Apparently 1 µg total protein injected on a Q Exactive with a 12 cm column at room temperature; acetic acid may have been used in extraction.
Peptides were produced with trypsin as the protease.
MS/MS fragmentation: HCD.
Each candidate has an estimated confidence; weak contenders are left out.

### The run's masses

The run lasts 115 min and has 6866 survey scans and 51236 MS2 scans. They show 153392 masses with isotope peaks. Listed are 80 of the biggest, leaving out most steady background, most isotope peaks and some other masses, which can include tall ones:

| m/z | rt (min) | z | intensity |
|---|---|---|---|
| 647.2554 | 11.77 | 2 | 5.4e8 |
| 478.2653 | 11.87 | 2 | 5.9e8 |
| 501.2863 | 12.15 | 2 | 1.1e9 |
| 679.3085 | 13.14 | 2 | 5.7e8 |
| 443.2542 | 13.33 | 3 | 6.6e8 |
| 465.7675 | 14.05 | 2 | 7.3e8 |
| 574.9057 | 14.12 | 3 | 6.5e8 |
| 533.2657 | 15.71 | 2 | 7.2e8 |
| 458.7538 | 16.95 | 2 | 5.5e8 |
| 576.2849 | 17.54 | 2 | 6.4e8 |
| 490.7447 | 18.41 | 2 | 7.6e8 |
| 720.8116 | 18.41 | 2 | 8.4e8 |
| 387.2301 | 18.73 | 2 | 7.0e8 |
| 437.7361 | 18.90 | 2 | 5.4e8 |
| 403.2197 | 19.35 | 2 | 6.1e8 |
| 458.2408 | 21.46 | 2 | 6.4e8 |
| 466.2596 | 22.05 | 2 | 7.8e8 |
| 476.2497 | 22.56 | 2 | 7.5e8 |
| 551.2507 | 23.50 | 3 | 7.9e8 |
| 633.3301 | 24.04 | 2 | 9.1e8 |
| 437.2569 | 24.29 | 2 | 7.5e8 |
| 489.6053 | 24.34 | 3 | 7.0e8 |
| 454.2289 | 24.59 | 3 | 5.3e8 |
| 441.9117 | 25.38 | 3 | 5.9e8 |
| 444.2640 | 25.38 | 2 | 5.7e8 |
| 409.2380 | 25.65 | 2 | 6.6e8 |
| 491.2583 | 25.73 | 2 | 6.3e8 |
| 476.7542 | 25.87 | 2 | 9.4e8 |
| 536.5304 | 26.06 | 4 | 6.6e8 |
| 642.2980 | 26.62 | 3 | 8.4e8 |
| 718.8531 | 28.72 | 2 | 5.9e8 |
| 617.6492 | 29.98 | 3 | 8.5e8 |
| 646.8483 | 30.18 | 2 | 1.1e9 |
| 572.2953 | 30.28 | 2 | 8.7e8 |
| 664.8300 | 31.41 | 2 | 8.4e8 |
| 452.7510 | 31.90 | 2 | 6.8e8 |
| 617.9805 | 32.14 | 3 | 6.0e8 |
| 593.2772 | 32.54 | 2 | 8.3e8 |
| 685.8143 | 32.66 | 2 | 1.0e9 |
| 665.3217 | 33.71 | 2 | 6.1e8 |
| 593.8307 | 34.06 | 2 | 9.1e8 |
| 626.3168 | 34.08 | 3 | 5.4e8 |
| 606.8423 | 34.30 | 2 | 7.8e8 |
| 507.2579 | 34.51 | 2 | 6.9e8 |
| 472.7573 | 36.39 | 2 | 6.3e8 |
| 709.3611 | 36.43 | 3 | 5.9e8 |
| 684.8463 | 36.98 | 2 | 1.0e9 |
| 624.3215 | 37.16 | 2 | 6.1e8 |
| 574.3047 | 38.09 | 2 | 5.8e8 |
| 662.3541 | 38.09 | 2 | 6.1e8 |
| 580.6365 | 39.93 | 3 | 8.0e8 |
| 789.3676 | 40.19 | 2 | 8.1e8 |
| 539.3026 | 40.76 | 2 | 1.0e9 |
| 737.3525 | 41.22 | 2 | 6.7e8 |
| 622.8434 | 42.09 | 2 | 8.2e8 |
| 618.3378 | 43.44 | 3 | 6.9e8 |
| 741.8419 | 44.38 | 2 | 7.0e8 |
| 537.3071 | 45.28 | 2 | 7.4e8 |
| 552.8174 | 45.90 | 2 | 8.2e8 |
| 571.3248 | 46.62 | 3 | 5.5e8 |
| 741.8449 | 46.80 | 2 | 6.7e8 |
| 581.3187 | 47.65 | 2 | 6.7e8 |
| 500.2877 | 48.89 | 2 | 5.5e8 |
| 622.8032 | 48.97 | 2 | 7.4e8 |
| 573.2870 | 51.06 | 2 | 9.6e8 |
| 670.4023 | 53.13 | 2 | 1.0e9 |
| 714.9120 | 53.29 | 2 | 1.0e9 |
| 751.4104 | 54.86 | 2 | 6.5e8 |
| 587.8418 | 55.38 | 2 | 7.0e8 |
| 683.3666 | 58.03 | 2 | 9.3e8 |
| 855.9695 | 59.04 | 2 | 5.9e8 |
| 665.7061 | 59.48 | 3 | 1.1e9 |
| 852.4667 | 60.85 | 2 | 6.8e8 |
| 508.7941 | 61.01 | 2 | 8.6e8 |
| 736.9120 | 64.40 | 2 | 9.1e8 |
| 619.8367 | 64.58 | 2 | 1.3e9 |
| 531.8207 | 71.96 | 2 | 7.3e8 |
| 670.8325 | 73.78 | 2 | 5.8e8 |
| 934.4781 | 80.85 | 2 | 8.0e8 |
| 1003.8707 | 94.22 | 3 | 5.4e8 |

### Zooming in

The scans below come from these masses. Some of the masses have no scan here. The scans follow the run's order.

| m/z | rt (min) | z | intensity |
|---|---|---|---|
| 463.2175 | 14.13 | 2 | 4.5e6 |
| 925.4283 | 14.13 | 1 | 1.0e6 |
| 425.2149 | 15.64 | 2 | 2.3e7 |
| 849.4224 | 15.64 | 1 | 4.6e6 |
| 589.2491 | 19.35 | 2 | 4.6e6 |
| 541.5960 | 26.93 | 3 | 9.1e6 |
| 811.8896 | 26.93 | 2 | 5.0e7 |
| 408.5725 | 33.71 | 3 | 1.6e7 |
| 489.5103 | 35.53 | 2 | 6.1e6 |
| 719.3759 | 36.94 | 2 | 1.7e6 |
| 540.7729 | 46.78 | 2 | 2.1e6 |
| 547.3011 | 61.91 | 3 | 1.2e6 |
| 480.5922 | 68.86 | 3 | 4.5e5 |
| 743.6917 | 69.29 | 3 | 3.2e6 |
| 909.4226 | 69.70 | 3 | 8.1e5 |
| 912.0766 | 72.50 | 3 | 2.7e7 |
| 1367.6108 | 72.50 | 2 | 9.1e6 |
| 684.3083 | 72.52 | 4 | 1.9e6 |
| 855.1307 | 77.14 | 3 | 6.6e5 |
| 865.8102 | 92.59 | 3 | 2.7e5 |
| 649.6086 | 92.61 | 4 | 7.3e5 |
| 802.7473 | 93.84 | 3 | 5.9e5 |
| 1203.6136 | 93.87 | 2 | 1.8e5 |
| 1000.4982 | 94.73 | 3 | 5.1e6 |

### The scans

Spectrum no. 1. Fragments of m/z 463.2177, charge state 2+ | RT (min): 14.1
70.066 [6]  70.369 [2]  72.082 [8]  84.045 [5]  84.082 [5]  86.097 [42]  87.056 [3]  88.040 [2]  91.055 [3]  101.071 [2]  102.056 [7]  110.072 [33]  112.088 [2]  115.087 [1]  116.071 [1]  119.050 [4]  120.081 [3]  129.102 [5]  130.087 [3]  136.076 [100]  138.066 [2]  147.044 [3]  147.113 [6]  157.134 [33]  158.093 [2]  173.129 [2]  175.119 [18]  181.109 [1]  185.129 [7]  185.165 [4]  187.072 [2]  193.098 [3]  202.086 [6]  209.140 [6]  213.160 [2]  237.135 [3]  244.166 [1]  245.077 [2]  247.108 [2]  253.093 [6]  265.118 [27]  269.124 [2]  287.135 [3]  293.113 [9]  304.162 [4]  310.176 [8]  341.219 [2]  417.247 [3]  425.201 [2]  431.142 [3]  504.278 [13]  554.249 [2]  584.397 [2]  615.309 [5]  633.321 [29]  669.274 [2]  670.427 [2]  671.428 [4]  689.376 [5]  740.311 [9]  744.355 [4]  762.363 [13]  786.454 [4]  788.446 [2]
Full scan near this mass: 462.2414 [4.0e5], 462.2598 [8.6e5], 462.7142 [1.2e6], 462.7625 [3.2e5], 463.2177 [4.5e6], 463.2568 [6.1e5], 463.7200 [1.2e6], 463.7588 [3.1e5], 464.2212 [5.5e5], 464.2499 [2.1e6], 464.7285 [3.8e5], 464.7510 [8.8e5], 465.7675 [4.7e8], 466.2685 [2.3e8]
Fragment ions:
175.12: y1 +R
304.16: y2 +E
417.25: y3 +I
504.28: y4 +S
633.32: y5 +E
762.36: y6 +E
293.11: b2 +YE
158.09: y1-NH3
287.14: y2-NH3
615.31: y5-H2O
744.36: y6-H2O
265.12: a2
84.05: immonium E-H2O
86.10: immonium L/I
102.06: immonium E
112.09: immonium R-NH3
136.08: immonium Y
Sequence: YEESIER (secure)

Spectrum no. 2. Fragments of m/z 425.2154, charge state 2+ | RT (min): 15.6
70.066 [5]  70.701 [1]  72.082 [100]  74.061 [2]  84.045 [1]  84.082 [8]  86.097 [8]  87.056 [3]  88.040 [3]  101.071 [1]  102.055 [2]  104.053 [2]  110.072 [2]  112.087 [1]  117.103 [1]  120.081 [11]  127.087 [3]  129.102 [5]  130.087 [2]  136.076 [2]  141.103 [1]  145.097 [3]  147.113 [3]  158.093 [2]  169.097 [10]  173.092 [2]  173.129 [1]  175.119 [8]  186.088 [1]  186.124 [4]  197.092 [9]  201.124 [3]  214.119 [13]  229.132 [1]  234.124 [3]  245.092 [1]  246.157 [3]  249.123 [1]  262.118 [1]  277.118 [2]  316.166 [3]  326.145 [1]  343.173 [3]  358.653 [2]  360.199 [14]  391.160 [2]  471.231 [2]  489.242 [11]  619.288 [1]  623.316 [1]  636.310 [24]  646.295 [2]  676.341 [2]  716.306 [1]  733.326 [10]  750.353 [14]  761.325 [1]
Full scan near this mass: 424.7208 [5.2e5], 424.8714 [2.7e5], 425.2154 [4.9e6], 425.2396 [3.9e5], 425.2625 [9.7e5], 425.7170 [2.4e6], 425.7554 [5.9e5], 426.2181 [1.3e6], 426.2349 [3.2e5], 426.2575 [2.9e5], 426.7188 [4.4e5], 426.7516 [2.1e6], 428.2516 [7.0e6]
Fragment ions:
175.12: y1 +R
246.16: y2 +A
360.20: y3 +N
489.24: y4 +E
636.31: y5 +F
750.35: y6 +N
214.12: b2 +VN
158.09: y1-NH3
229.13: y2-NH3
471.23: y4-H2O
619.29: y5-NH3
733.33: y6-NH3
197.09: b2-NH3
343.17: b3-H2O
186.12: a2
186.09: int(NA)
234.12: int(NF-CO)
249.12: int(FE-CO)
262.12: int(NF)
277.12: int(FE)
391.16: int(NFE)
72.08: immonium V
84.05: immonium E-H2O
87.06: immonium N
102.06: immonium E
112.09: immonium R-NH3
120.08: immonium F
Sequence: VNFENAR (secure)

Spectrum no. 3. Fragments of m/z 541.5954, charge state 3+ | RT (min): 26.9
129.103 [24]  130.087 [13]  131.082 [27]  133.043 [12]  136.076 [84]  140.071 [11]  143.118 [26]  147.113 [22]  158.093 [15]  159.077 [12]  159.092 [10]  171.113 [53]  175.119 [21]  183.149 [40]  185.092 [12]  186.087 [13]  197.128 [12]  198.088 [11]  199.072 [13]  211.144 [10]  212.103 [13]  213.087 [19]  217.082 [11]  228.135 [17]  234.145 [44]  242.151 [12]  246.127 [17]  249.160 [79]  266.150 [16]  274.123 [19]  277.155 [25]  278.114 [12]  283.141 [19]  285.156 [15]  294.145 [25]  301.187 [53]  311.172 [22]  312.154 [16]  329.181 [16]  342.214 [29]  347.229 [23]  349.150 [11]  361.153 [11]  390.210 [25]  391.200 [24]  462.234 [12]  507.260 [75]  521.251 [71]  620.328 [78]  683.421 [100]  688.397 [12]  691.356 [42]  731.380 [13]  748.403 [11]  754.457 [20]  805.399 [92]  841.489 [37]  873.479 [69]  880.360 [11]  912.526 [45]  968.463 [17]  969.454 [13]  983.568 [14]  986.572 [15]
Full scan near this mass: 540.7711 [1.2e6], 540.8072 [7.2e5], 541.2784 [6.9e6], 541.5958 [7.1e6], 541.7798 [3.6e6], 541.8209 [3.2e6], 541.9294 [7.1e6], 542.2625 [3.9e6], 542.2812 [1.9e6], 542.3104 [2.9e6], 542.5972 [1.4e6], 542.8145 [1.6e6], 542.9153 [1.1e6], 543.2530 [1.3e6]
Fragment ions:
147.11: y1 +K
234.15: y2 +S
347.23: y3 +L
507.26: y4 +C[Carbamidomethyl]
748.40: y6 +QI
129.10: y1-H2O
130.09: y1-NH3
731.38: y6-NH3
213.09: b2-H2O
312.15: b3-H2O
133.04: immonium C(cam)
Sequence: ETVQSESNQIC[Carbamidomethyl]LSK (probable)
Probably mixed in: VAASAPQGILR (2+, m/z 541.82): b2 171.11, y1 175.12, b3 242.15, b4 329.18, y6 683.42, y7 754.46, y8 841.49, y9 912.53, y10 983.57

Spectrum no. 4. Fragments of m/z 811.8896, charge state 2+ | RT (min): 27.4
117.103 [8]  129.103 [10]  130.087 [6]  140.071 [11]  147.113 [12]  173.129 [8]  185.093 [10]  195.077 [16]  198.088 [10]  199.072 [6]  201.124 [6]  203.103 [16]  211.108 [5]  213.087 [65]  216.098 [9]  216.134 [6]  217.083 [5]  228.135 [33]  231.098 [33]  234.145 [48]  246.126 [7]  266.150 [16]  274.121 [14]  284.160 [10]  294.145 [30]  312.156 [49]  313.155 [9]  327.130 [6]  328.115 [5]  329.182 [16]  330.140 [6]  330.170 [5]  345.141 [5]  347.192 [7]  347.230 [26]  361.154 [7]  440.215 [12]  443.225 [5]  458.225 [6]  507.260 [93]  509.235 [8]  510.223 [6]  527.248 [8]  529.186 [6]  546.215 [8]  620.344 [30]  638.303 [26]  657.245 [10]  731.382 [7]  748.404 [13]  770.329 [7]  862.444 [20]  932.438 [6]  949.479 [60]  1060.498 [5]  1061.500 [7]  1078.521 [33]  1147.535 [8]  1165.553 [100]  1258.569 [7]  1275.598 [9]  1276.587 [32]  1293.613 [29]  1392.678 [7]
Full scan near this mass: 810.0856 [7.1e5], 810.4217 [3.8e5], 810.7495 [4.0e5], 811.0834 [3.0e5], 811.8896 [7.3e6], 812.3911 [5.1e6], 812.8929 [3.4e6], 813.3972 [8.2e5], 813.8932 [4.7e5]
The same neutral mass as scan 3, at another charge. Shared peaks include that scan's y1, y2, y3, y4 and y6.
Fragment ions:
147.11: y1 +K
234.15: y2 +S
347.23: y3 +L
507.26: y4 +C[Carbamidomethyl]
620.34: y5 +I
748.40: y6 +Q
862.44: y7 +N
949.48: y8 +S
1078.52: y9 +E
1165.55: y10 +S
1293.61: y11 +Q
1392.68: y12 +V
231.10: b2 +ET
330.17: b3 +V
458.23: b4 +Q
129.10: y1-H2O
130.09: y1-NH3
216.13: y2-H2O
731.38: y6-NH3
1061.50: y9-NH3
1147.54: y10-H2O
1275.60: y11-H2O
1276.59: y11-NH3
638.30: y11-H2O(2+)
213.09: b2-H2O
312.16: b3-H2O
440.22: b4-H2O
527.25: b5-H2O
203.10: a2
173.13: int(TV-CO)
198.09: int(QS-H2O)
199.07: int(SE-H2O)
201.12: int(TV)
216.10: int(QS)
217.08: int(SE)
228.14: int(VQ)
246.13: int(IC[Carbamidomethyl]-CO)
274.12: int(IC[Carbamidomethyl])
327.13: int(QSE-H2O)
329.18: int(TVQ)
330.14: int(SNQ)
345.14: int(QSE)
361.15: int(C[Carbamidomethyl]LS)
443.23: int(SNQI)
Sequence: ETVQSESNQIC[Carbamidomethyl]LSK (secure)

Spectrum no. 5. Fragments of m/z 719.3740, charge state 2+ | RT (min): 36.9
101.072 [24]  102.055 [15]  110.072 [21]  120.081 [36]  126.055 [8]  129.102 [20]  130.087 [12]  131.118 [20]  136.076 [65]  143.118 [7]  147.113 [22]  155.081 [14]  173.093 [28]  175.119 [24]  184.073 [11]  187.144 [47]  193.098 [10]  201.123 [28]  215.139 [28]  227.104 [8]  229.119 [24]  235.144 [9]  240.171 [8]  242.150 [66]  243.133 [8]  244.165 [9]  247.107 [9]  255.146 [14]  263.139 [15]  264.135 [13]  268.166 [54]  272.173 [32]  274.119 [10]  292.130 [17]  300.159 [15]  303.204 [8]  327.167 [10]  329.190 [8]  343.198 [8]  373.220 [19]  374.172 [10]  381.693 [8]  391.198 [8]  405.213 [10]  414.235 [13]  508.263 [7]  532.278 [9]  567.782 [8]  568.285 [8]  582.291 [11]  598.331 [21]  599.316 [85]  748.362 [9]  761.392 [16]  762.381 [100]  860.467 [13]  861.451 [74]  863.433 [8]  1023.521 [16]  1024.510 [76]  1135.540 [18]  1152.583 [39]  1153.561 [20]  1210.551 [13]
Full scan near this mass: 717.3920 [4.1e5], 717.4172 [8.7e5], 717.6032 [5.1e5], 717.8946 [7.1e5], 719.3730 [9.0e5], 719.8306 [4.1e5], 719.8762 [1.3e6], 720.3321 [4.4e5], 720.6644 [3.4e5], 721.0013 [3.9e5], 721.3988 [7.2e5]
Fragment ions:
175.12: y1 +R
272.17: y2 +P
373.22: y3 +T
599.32: y5 +PQ[Deamidated]
762.38: y6 +Y
381.69: y6(2+)
861.45: y7 +V
1024.51: y8 +Y
173.09: b2 +AT
414.24: b4 +IQ
255.15: y2-NH3
582.29: y5-NH3
1135.54: y9-NH3
567.78: y9-H2O(2+)
155.08: b2-H2O
268.17: b3-H2O
187.14: int(TI-CO)
215.14: int(TI)
227.10: int(PQ[Deamidated])
235.14: int(YV-CO)
242.15: int(IQ)
263.14: int(YV)
264.14: int(QY-CO)
292.13: int(QY)
343.20: int(TIQ)
391.20: int(QYV)
405.21: int(IQY)
101.07: immonium Q
136.08: immonium Y
568.29: y9-H2O(2+) M+1
Sequence: ATIQYVYPQ[Deamidated]TPR (probable)

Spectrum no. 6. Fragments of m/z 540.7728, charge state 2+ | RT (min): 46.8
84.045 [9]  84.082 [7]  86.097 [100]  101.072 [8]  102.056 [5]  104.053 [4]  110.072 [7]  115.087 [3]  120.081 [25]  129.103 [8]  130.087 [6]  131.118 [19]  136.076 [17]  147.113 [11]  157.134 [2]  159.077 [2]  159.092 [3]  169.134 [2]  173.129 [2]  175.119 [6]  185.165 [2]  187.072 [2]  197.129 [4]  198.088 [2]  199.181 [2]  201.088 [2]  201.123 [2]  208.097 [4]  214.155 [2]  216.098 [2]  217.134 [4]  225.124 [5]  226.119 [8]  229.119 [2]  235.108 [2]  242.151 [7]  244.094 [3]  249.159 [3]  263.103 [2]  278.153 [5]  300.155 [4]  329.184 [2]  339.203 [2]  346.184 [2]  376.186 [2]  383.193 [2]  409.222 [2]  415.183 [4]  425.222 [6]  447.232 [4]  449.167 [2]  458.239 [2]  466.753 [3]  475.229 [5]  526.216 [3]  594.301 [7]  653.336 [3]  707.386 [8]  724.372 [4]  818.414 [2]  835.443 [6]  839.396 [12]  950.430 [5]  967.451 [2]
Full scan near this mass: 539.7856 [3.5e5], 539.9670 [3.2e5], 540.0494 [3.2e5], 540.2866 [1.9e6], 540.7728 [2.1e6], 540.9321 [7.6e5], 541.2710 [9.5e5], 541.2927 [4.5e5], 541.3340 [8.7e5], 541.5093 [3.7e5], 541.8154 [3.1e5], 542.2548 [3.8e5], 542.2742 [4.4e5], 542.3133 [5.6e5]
Fragment ions:
147.11: y1 +K
278.15: y2 +M
425.22: y3 +F
653.34: y5 +ID
724.37: y6 +A
839.40: y7 +D
967.45: y8 +Q
242.15: b2 +LQ
129.10: y1-H2O
130.09: y1-NH3
950.43: y8-NH3
475.23: y8-H2O(2+)
225.12: b2-NH3
214.16: a2
329.18: a3
159.08: int(DA-CO)
187.07: int(DA)
201.12: int(ID-CO)
216.10: int(QD-CO)
229.12: int(ID)
235.11: int(DF-CO)
244.09: int(QD)
263.10: int(DF)
300.16: int(DAI)
376.19: int(IDF)
415.18: int(DAID)
84.05: immonium Q-NH3
84.08: immonium K-NH3
86.10: immonium L/I
101.07: immonium Q
104.05: immonium M
120.08: immonium F
Sequence: LQDAIDFMK (secure)

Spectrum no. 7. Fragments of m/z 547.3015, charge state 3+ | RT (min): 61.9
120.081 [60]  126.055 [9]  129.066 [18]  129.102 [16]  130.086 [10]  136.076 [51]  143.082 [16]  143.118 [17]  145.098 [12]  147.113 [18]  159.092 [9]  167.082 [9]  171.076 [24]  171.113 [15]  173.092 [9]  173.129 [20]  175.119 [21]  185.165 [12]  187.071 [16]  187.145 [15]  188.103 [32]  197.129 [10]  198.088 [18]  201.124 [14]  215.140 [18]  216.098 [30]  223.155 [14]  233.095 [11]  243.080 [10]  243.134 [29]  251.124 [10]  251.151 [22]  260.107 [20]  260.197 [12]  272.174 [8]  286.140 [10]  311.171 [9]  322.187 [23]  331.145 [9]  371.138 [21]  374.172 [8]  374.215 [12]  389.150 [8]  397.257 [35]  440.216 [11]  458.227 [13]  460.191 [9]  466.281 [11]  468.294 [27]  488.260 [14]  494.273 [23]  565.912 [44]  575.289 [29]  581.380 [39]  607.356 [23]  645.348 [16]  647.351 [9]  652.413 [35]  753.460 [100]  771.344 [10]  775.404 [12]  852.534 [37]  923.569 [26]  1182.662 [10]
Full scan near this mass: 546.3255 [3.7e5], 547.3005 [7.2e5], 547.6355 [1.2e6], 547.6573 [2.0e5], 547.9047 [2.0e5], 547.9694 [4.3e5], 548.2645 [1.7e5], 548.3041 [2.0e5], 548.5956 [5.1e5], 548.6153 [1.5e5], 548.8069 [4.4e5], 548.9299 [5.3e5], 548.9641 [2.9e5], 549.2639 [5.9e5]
Fragment ions:
147.11: y1 +K
260.20: y2 +L
397.26: y3 +H
468.29: y4 +A
581.38: y5 +L
652.41: y6 +A
753.46: y7 +T
852.53: y8 +V
923.57: y9 +A
1182.66: y11 +MQ
216.10: b2 +NT
458.23: b4 +IE
129.10: y1-H2O
130.09: y1-NH3
647.35: y12-H2O(2+)
198.09: b2-H2O
311.17: b3-H2O
440.22: b4-H2O
771.34: b7-NH3
188.10: a2
322.19: int(LAH)
331.15: int(MQA)
371.14: int(EMQ-H2O)
374.17: int(IEM)
389.15: int(EMQ)
Sequence: NTIEMQAVTALAHLK (secure)

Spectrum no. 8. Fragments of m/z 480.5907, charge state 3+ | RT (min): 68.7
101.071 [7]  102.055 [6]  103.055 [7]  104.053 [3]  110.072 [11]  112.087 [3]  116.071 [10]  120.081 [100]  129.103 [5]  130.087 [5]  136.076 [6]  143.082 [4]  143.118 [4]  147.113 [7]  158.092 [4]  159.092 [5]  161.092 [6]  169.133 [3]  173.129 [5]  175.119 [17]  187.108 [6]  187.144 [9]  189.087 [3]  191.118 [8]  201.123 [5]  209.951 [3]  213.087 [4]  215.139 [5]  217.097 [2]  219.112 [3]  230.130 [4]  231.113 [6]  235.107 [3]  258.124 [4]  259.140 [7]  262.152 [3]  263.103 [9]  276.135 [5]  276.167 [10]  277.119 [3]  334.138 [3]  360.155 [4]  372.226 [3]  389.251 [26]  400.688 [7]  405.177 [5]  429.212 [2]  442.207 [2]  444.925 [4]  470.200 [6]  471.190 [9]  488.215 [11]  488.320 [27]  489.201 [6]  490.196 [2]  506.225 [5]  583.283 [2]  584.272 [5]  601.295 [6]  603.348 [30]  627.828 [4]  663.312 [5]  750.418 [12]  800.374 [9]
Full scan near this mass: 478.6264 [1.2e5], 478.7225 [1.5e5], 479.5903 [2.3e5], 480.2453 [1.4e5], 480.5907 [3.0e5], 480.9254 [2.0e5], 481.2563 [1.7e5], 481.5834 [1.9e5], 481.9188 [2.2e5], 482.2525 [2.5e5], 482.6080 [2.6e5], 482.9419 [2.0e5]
Fragment ions:
175.12: y1 +R
276.17: y2 +T
389.25: y3 +L
488.32: y4 +V
603.35: y5 +D
750.42: y6 +F
276.14: b2 +QF
405.18: b3 +E
506.23: b4 +T
158.09: y1-NH3
259.14: y2-NH3
372.23: y3-NH3
258.12: b2-H2O
488.22: b4-H2O
489.20: b4-NH3
601.30: b5-H2O
101.07: a1
187.14: int(TI-CO)
191.12: int(AF-CO)
215.14: int(TI)
219.11: int(AF)
235.11: int(FD-CO)
263.10: int(FD)
277.12: int(FE)
334.14: int(AFD)
102.06: immonium E
112.09: immonium R-NH3
120.08: immonium F
Sequence: QFETIAFDVLTR (secure)

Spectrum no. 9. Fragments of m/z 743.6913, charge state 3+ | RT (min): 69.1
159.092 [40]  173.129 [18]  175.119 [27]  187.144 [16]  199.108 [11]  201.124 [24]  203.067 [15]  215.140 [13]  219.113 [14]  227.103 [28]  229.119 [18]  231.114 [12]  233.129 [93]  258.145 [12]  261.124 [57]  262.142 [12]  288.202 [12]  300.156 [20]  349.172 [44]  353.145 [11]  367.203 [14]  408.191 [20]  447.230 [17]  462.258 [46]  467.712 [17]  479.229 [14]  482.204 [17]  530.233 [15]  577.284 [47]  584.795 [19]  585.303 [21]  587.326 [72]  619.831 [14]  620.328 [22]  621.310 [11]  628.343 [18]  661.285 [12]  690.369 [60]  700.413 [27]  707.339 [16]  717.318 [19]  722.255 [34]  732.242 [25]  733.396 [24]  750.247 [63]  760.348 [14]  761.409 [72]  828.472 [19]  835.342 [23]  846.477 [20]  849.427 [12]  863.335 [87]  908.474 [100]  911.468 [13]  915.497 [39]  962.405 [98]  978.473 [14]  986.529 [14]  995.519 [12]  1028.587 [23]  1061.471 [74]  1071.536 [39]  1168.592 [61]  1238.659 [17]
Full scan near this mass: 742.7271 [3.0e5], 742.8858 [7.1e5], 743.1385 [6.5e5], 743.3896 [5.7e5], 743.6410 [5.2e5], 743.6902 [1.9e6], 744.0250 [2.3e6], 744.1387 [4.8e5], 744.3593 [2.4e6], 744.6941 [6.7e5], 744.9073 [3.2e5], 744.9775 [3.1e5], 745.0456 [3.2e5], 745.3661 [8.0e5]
Fragment ions:
262.14: y2 +DK
349.17: y3 +S
462.26: y4 +L
577.28: y5 +D
690.37: y6 +L
761.41: y7 +A
908.47: y8 +F
1071.54: y9 +Y
1168.59: y10 +P
584.80: y10(2+)
203.07: b2 +SD
750.25: b6
863.34: b7 +I
962.41: b8 +V
1061.47: b9 +V
732.24: b6-H2O
722.26: a6
835.34: a7
173.13: int(LS-CO)
201.12: int(LS)
219.11: int(FA)
229.12: int(LD)
233.13: int(PY-CO)
261.12: int(PY)
300.16: int(ALD)
408.19: int(PYF)
479.23: int(PYFA)
707.34: int(PYFALD)
Sequence: SDYC[Carbamidomethyl]SHIVVPYFALDLSDK (secure)

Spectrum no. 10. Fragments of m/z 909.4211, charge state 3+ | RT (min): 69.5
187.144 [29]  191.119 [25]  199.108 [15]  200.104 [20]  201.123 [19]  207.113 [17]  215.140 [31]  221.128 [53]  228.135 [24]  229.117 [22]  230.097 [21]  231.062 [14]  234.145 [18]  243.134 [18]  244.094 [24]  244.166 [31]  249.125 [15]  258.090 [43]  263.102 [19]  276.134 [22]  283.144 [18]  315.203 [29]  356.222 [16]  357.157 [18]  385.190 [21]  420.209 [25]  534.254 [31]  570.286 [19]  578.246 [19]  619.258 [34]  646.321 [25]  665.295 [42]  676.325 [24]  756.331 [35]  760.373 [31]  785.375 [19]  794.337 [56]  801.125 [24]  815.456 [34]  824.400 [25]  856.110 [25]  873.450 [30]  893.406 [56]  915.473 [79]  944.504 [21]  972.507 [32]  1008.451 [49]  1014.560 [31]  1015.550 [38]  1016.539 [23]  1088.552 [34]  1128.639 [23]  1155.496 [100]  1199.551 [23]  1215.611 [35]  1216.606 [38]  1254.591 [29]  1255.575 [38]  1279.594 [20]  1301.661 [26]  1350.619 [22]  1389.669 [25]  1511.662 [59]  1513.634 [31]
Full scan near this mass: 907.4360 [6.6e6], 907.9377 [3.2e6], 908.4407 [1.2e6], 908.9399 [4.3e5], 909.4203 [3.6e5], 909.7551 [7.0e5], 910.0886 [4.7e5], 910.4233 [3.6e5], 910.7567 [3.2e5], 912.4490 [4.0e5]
Fragment ions:
234.15: y2 +SK
420.21: y4 +GE
534.25: y5 +N
665.30: y6 +M
794.34: y7 +E
893.41: y8 +V
1155.50: y10 +FD
578.25: y10(2+)
1254.59: y11 +V
1511.66: y13 +PC[Carbamidomethyl]
756.33: y13(2+)
276.13: b3 +AFG
646.32: b7
760.37: b9 +GG
873.45: b10 +I
972.51: b11 +V
1215.61: b13 +NE
191.12: a2
228.14: int(GGI)
244.09: int(EGG)
357.16: int(PC[Carbamidomethyl]V)
619.26: int(PC[Carbamidomethyl]VFD)
1216.61: b13 M+1
Sequence: AFGAGLEGGIVNEPC[Carbamidomethyl]VFDVEMNGESK (secure)

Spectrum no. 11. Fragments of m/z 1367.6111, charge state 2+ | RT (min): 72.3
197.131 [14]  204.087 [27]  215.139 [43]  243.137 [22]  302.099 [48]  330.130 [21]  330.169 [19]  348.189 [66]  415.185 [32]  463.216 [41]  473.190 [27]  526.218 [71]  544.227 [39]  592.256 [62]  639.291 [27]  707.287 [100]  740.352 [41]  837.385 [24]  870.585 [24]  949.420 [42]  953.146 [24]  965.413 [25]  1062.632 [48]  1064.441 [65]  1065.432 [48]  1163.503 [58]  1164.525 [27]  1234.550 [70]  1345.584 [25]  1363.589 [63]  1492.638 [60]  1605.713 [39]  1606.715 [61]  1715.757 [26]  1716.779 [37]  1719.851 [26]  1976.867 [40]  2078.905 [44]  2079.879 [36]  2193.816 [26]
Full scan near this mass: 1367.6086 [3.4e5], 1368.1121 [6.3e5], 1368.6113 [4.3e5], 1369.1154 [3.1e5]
Fragment ions:
348.19: y4
463.22: y5 +D
592.26: y6 +E
707.29: y7 +D
949.42: y9 +EI
1064.44: y10 +D
1163.50: y11 +V
1234.55: y12 +A
1363.59: y13 +E
1492.64: y14 +E
1605.71: y15 +L
1976.87: y18 +DQQ
243.14: b2 +EI
544.23: b5 +ADD
1345.58: y13-H2O
1715.76: y16-H2O
526.22: b5-H2O
740.35: b7-H2O
215.14: a2
302.10: int(ADD)
330.13: int(EEA)
330.17: int(DLT)
415.19: int(IADD)
473.19: int(DEID)
1606.72: y15 M+1
Sequence: EIADDLTDQQLEEAVDEIDEDGSGK (secure)

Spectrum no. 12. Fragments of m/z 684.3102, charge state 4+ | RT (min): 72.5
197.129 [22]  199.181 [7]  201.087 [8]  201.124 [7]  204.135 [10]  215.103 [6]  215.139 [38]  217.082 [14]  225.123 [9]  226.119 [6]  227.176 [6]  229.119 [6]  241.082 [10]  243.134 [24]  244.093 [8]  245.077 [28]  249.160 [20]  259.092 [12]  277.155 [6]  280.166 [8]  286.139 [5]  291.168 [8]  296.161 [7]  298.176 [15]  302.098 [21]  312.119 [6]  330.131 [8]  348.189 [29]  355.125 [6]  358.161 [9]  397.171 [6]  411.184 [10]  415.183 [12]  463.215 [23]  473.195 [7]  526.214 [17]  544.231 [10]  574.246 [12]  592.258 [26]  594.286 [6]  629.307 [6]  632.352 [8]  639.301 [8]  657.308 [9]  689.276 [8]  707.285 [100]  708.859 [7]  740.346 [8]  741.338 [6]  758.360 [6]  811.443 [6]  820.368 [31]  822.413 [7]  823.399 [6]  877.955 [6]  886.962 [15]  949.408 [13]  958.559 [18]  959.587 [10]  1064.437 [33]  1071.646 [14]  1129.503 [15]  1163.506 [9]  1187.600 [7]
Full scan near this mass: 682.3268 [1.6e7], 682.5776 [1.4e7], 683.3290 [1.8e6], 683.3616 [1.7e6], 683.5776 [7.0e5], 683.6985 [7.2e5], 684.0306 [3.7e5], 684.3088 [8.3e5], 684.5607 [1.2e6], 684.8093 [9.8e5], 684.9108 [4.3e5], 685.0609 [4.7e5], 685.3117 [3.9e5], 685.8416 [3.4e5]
The same neutral mass as scan 11, in a different charge state and at about the same time. The peaks in common include scan 11's b5, y4, y5, y6, y7, y9, y10 and y11.
Fragment ions:
204.14: y2 +GK
291.17: y3 +S
348.19: y4 +G
463.22: y5 +D
592.26: y6 +E
707.29: y7 +D
820.37: y8 +I
949.41: y9 +E
1064.44: y10 +D
1163.51: y11 +V
243.13: b2 +EI
544.23: b5 +ADD
657.31: b6 +L
758.36: b7 +T
1129.50: b10 +DQQ
574.25: y6-H2O
689.28: y7-H2O
225.12: b2-H2O
296.16: b3-H2O
411.18: b4-H2O
526.21: b5-H2O
639.30: b6-H2O
740.35: b7-H2O
215.14: a2
201.09: int(EA)
201.12: int(DL-CO)
215.10: int(VD)
217.08: int(TD)
229.12: int(DL)
241.08: int(EE-H2O)
244.09: int(DQ)
245.08: int(DE)
259.09: int(EE)
286.14: int(AVD)
302.10: int(ADD)
312.12: int(EEA-H2O)
330.13: int(EEA)
358.16: int(DEI)
415.18: int(IADD)
Sequence: EIADDLTDQQLEEAVDEIDEDGSGK (secure)

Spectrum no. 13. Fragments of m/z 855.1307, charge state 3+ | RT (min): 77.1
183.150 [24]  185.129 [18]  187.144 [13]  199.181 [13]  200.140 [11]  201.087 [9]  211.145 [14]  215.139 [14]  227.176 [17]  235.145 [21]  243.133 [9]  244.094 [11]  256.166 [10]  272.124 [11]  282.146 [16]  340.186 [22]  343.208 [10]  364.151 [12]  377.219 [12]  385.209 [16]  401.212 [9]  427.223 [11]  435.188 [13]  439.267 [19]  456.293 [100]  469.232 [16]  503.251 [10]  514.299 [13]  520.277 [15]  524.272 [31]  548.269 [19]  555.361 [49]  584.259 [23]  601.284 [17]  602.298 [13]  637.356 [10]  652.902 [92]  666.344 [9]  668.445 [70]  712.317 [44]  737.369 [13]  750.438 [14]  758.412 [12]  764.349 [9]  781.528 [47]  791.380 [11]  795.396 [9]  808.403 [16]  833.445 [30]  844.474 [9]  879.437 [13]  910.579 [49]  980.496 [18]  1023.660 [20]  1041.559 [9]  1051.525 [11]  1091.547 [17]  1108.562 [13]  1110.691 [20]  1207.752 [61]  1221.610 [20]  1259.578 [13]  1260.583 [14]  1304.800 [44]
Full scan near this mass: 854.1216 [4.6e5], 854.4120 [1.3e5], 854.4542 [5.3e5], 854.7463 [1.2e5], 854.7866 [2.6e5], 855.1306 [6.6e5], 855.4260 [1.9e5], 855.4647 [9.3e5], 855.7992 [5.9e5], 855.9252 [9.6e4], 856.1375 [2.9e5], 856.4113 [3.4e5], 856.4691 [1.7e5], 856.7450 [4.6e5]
Fragment ions:
456.29: y4
555.36: y5 +V
668.45: y6 +L
781.53: y7 +I
910.58: y8 +E
1023.66: y9 +L
1110.69: y10 +S
1207.75: y11 +P
1304.80: y12 +P
652.90: y12(2+)
185.13: b2 +LA
256.17: b3 +A
385.21: b4 +E
548.27: b5 +Y
758.41: b7 +PI
1259.58: b11
439.27: y4-NH3
520.28: a5
183.15: int(PI-CO)
199.18: int(IL-CO)
201.09: int(AE)
211.15: int(PI)
215.14: int(IE-CO)
227.18: int(IL)
243.13: int(IE)
244.09: int(DQ)
272.12: int(AAE)
282.15: int(PPS)
340.19: int(PIE)
364.15: int(AEY)
427.22: int(PSLE)
435.19: int(AAEY)
469.23: int(PIEE)
503.25: int(EYPI)
524.27: int(PPSLE)
584.26: int(PIEED)
637.36: int(PPSLEI)
712.32: int(PIEEDQ)
1260.58: b11 M+1
Sequence: LAAEYPIEEDQPPSLEILVPIAR (secure)

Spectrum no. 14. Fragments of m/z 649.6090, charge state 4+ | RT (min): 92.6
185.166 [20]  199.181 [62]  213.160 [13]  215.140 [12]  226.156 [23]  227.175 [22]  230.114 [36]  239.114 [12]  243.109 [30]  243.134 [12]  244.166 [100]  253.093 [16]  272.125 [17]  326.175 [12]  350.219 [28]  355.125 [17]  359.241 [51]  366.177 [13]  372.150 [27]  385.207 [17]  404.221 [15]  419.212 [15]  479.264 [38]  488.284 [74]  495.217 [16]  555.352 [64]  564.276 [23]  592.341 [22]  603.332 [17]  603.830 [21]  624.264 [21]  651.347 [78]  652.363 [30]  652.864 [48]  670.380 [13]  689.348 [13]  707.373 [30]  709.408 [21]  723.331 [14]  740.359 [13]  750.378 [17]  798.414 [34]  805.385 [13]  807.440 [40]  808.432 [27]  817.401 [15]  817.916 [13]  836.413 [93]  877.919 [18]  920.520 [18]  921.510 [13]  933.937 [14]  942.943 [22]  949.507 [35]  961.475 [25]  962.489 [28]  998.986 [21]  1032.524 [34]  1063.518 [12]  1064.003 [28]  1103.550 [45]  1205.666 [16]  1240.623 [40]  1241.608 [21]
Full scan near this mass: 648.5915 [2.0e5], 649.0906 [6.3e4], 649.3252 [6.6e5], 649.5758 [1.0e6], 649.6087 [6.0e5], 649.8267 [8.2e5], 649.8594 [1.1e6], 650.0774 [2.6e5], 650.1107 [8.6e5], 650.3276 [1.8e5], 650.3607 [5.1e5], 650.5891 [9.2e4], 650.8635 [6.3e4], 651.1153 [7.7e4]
Fragment ions:
244.17: y2 +PK
555.35: y5 +PTL
670.38: y6 +D
807.44: y7 +H
404.22: y7(2+)
920.52: y8 +I
1205.67: y11 +GDI
603.33: y11(2+)
652.86: y12(2+) +V
709.41: y13(2+) +I
213.16: b2 +LV
350.22: b3 +H
479.26: b4 +E
592.34: b5 +I
707.37: b6 +D
836.41: b7 +E
949.51: b8 +L
226.16: y2-H2O
652.36: y6-H2O
1032.52: b9-H2O
185.17: a2
921.51: a8
215.14: int(LT)
230.11: int(TQ)
243.13: int(EI)
253.09: int(HD)
272.13: int(VGD)
366.18: int(VHE)
385.21: int(IVGD)
495.22: int(HEID)
603.83: y11(2+) M+1
Sequence: LVHEIDELTQIVGDIIHDPTLPK (secure)
Probably mixed in: LLNQELEFETHHAAYFYEAIR (4+, m/z 649.32): b2 227.18, y3 359.24, y4 488.28, y5 651.35, y6 798.41, y7 961.48, y9 1103.55

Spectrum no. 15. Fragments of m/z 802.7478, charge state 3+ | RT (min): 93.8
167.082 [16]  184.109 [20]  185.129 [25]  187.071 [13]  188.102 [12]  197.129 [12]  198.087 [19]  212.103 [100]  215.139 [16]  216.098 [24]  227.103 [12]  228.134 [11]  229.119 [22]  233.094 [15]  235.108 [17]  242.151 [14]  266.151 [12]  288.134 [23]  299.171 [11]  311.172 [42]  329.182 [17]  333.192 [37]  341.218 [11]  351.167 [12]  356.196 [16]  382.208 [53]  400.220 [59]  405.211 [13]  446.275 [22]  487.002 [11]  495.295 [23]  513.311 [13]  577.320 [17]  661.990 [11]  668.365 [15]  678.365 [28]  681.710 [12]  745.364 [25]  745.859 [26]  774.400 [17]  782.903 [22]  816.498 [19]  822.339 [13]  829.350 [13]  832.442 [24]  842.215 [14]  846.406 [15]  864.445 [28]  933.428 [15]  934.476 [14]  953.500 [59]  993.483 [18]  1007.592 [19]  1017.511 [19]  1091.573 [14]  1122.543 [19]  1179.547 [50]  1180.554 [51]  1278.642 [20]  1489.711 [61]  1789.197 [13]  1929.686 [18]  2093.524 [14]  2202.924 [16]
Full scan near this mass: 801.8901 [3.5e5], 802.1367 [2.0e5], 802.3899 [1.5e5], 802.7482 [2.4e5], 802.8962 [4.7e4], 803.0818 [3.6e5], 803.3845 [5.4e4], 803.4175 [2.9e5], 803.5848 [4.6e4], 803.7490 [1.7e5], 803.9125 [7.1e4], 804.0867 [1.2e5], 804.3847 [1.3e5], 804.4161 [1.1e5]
Fragment ions:
333.19: y2 +WK
446.28: y3 +L
577.32: y4 +M
678.37: y5 +T
864.45: y6 +W
993.48: y7 +E
1122.54: y8 +E
1179.55: y9 +G
1278.64: y10 +V
1489.71: y12 +PN
745.36: y12(2+)
185.13: b2 +AI
299.17: b3 +N
400.22: b4 +T
513.31: b5 +I
382.21: b4-H2O
495.30: b5-H2O
311.17: int(VPN)
329.18: int(INT)
405.21: int(ASFV)
745.86: y12(2+) M+1
1180.55: y9 M+1
Sequence: AINTIASFVPNVGEEWTMLWK (secure)

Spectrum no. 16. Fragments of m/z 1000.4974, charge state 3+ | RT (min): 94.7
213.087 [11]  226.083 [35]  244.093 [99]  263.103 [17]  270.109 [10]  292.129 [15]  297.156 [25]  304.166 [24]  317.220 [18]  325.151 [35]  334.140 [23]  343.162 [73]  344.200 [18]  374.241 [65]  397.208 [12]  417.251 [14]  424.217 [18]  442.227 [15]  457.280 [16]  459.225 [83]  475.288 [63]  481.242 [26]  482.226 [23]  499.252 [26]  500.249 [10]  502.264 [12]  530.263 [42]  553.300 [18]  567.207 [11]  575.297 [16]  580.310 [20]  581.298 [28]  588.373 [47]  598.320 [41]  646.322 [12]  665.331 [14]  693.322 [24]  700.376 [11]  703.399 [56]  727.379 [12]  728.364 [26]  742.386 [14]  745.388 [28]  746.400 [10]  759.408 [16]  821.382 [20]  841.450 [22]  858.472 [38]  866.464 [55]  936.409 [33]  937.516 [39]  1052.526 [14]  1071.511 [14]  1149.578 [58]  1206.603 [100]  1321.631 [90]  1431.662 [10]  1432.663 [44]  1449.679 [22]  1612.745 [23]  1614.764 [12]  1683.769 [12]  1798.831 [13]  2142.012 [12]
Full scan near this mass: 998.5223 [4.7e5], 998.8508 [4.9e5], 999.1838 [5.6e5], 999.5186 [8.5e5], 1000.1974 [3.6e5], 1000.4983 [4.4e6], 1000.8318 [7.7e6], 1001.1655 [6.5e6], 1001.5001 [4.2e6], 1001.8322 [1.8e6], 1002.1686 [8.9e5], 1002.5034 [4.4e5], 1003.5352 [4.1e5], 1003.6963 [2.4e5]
Fragment ions:
317.22: y3 +LGK
374.24: y4 +G
475.29: y5 +T
588.37: y6 +L
703.40: y7 +D
866.46: y8 +Y
1052.53: y10 +DA
1149.58: y11 +P
575.30: y11(2+)
1206.60: y12 +G
1321.63: y13 +D
1449.68: y14 +Q
1612.75: y15 +Y
1683.77: y16 +A
1798.83: y17 +D
2142.01: y20 +PVF
1071.51: y20(2+)
244.09: b2 +EN
343.16: b3 +V
442.23: b4 +V
499.25: b5 +G
598.32: b6 +V
745.39: b7 +F
858.47: b8 +L
457.28: y5-H2O
1431.66: y14-H2O
1432.66: y14-NH3
226.08: b2-H2O
325.15: b3-H2O
424.22: b4-H2O
481.24: b5-H2O
482.23: b5-NH3
580.31: b6-H2O
581.30: b6-NH3
727.38: b7-H2O
728.36: b7-NH3
841.45: b8-NH3
213.09: int(PD)
263.10: int(FD)
270.11: int(DGP)
292.13: int(YQ)
304.17: int(GVF)
334.14: int(FDA)
344.20: int(PVF)
417.25: int(GVFL)
459.23: int(PVFD)
530.26: int(PVFDA)
693.32: int(PVFDAY)
Sequence: ENVVGVFLPVFDAYQDGPDAYDLTGLGK (secure)

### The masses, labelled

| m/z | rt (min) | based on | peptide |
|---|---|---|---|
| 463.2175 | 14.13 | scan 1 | YEESIER |
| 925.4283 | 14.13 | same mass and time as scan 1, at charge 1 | YEESIER |
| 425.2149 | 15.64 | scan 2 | VNFENAR |
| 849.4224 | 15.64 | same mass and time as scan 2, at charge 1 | VNFENAR |
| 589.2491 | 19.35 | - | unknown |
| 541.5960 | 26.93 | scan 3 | ETVQSESNQIC[Carbamidomethyl]LSK |
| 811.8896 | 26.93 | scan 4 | ETVQSESNQIC[Carbamidomethyl]LSK |
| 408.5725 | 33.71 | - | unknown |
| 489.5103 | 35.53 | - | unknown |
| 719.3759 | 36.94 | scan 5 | ATIQYVYPQ[Deamidated]TPR |
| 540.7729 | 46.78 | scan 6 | LQDAIDFMK |
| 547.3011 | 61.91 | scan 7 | NTIEMQAVTALAHLK |
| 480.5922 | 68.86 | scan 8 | QFETIAFDVLTR |
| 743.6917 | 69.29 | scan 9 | SDYC[Carbamidomethyl]SHIVVPYFALDLSDK |
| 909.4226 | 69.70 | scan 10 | AFGAGLEGGIVNEPC[Carbamidomethyl]VFDVEMNGESK |
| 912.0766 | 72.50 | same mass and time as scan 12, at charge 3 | EIADDLTDQQLEEAVDEIDEDGSGK |
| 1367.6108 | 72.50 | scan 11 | EIADDLTDQQLEEAVDEIDEDGSGK |
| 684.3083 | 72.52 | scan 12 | EIADDLTDQQLEEAVDEIDEDGSGK |
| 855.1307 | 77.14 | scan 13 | LAAEYPIEEDQPPSLEILVPIAR |
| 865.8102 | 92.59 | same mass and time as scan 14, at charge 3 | LVHEIDELTQIVGDIIHDPTLPK |
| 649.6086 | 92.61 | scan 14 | LVHEIDELTQIVGDIIHDPTLPK |
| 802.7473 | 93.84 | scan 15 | AINTIASFVPNVGEEWTMLWK |
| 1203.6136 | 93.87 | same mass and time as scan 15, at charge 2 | AINTIASFVPNVGEEWTMLWK |
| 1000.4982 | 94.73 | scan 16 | ENVVGVFLPVFDAYQDGPDAYDLTGLGK |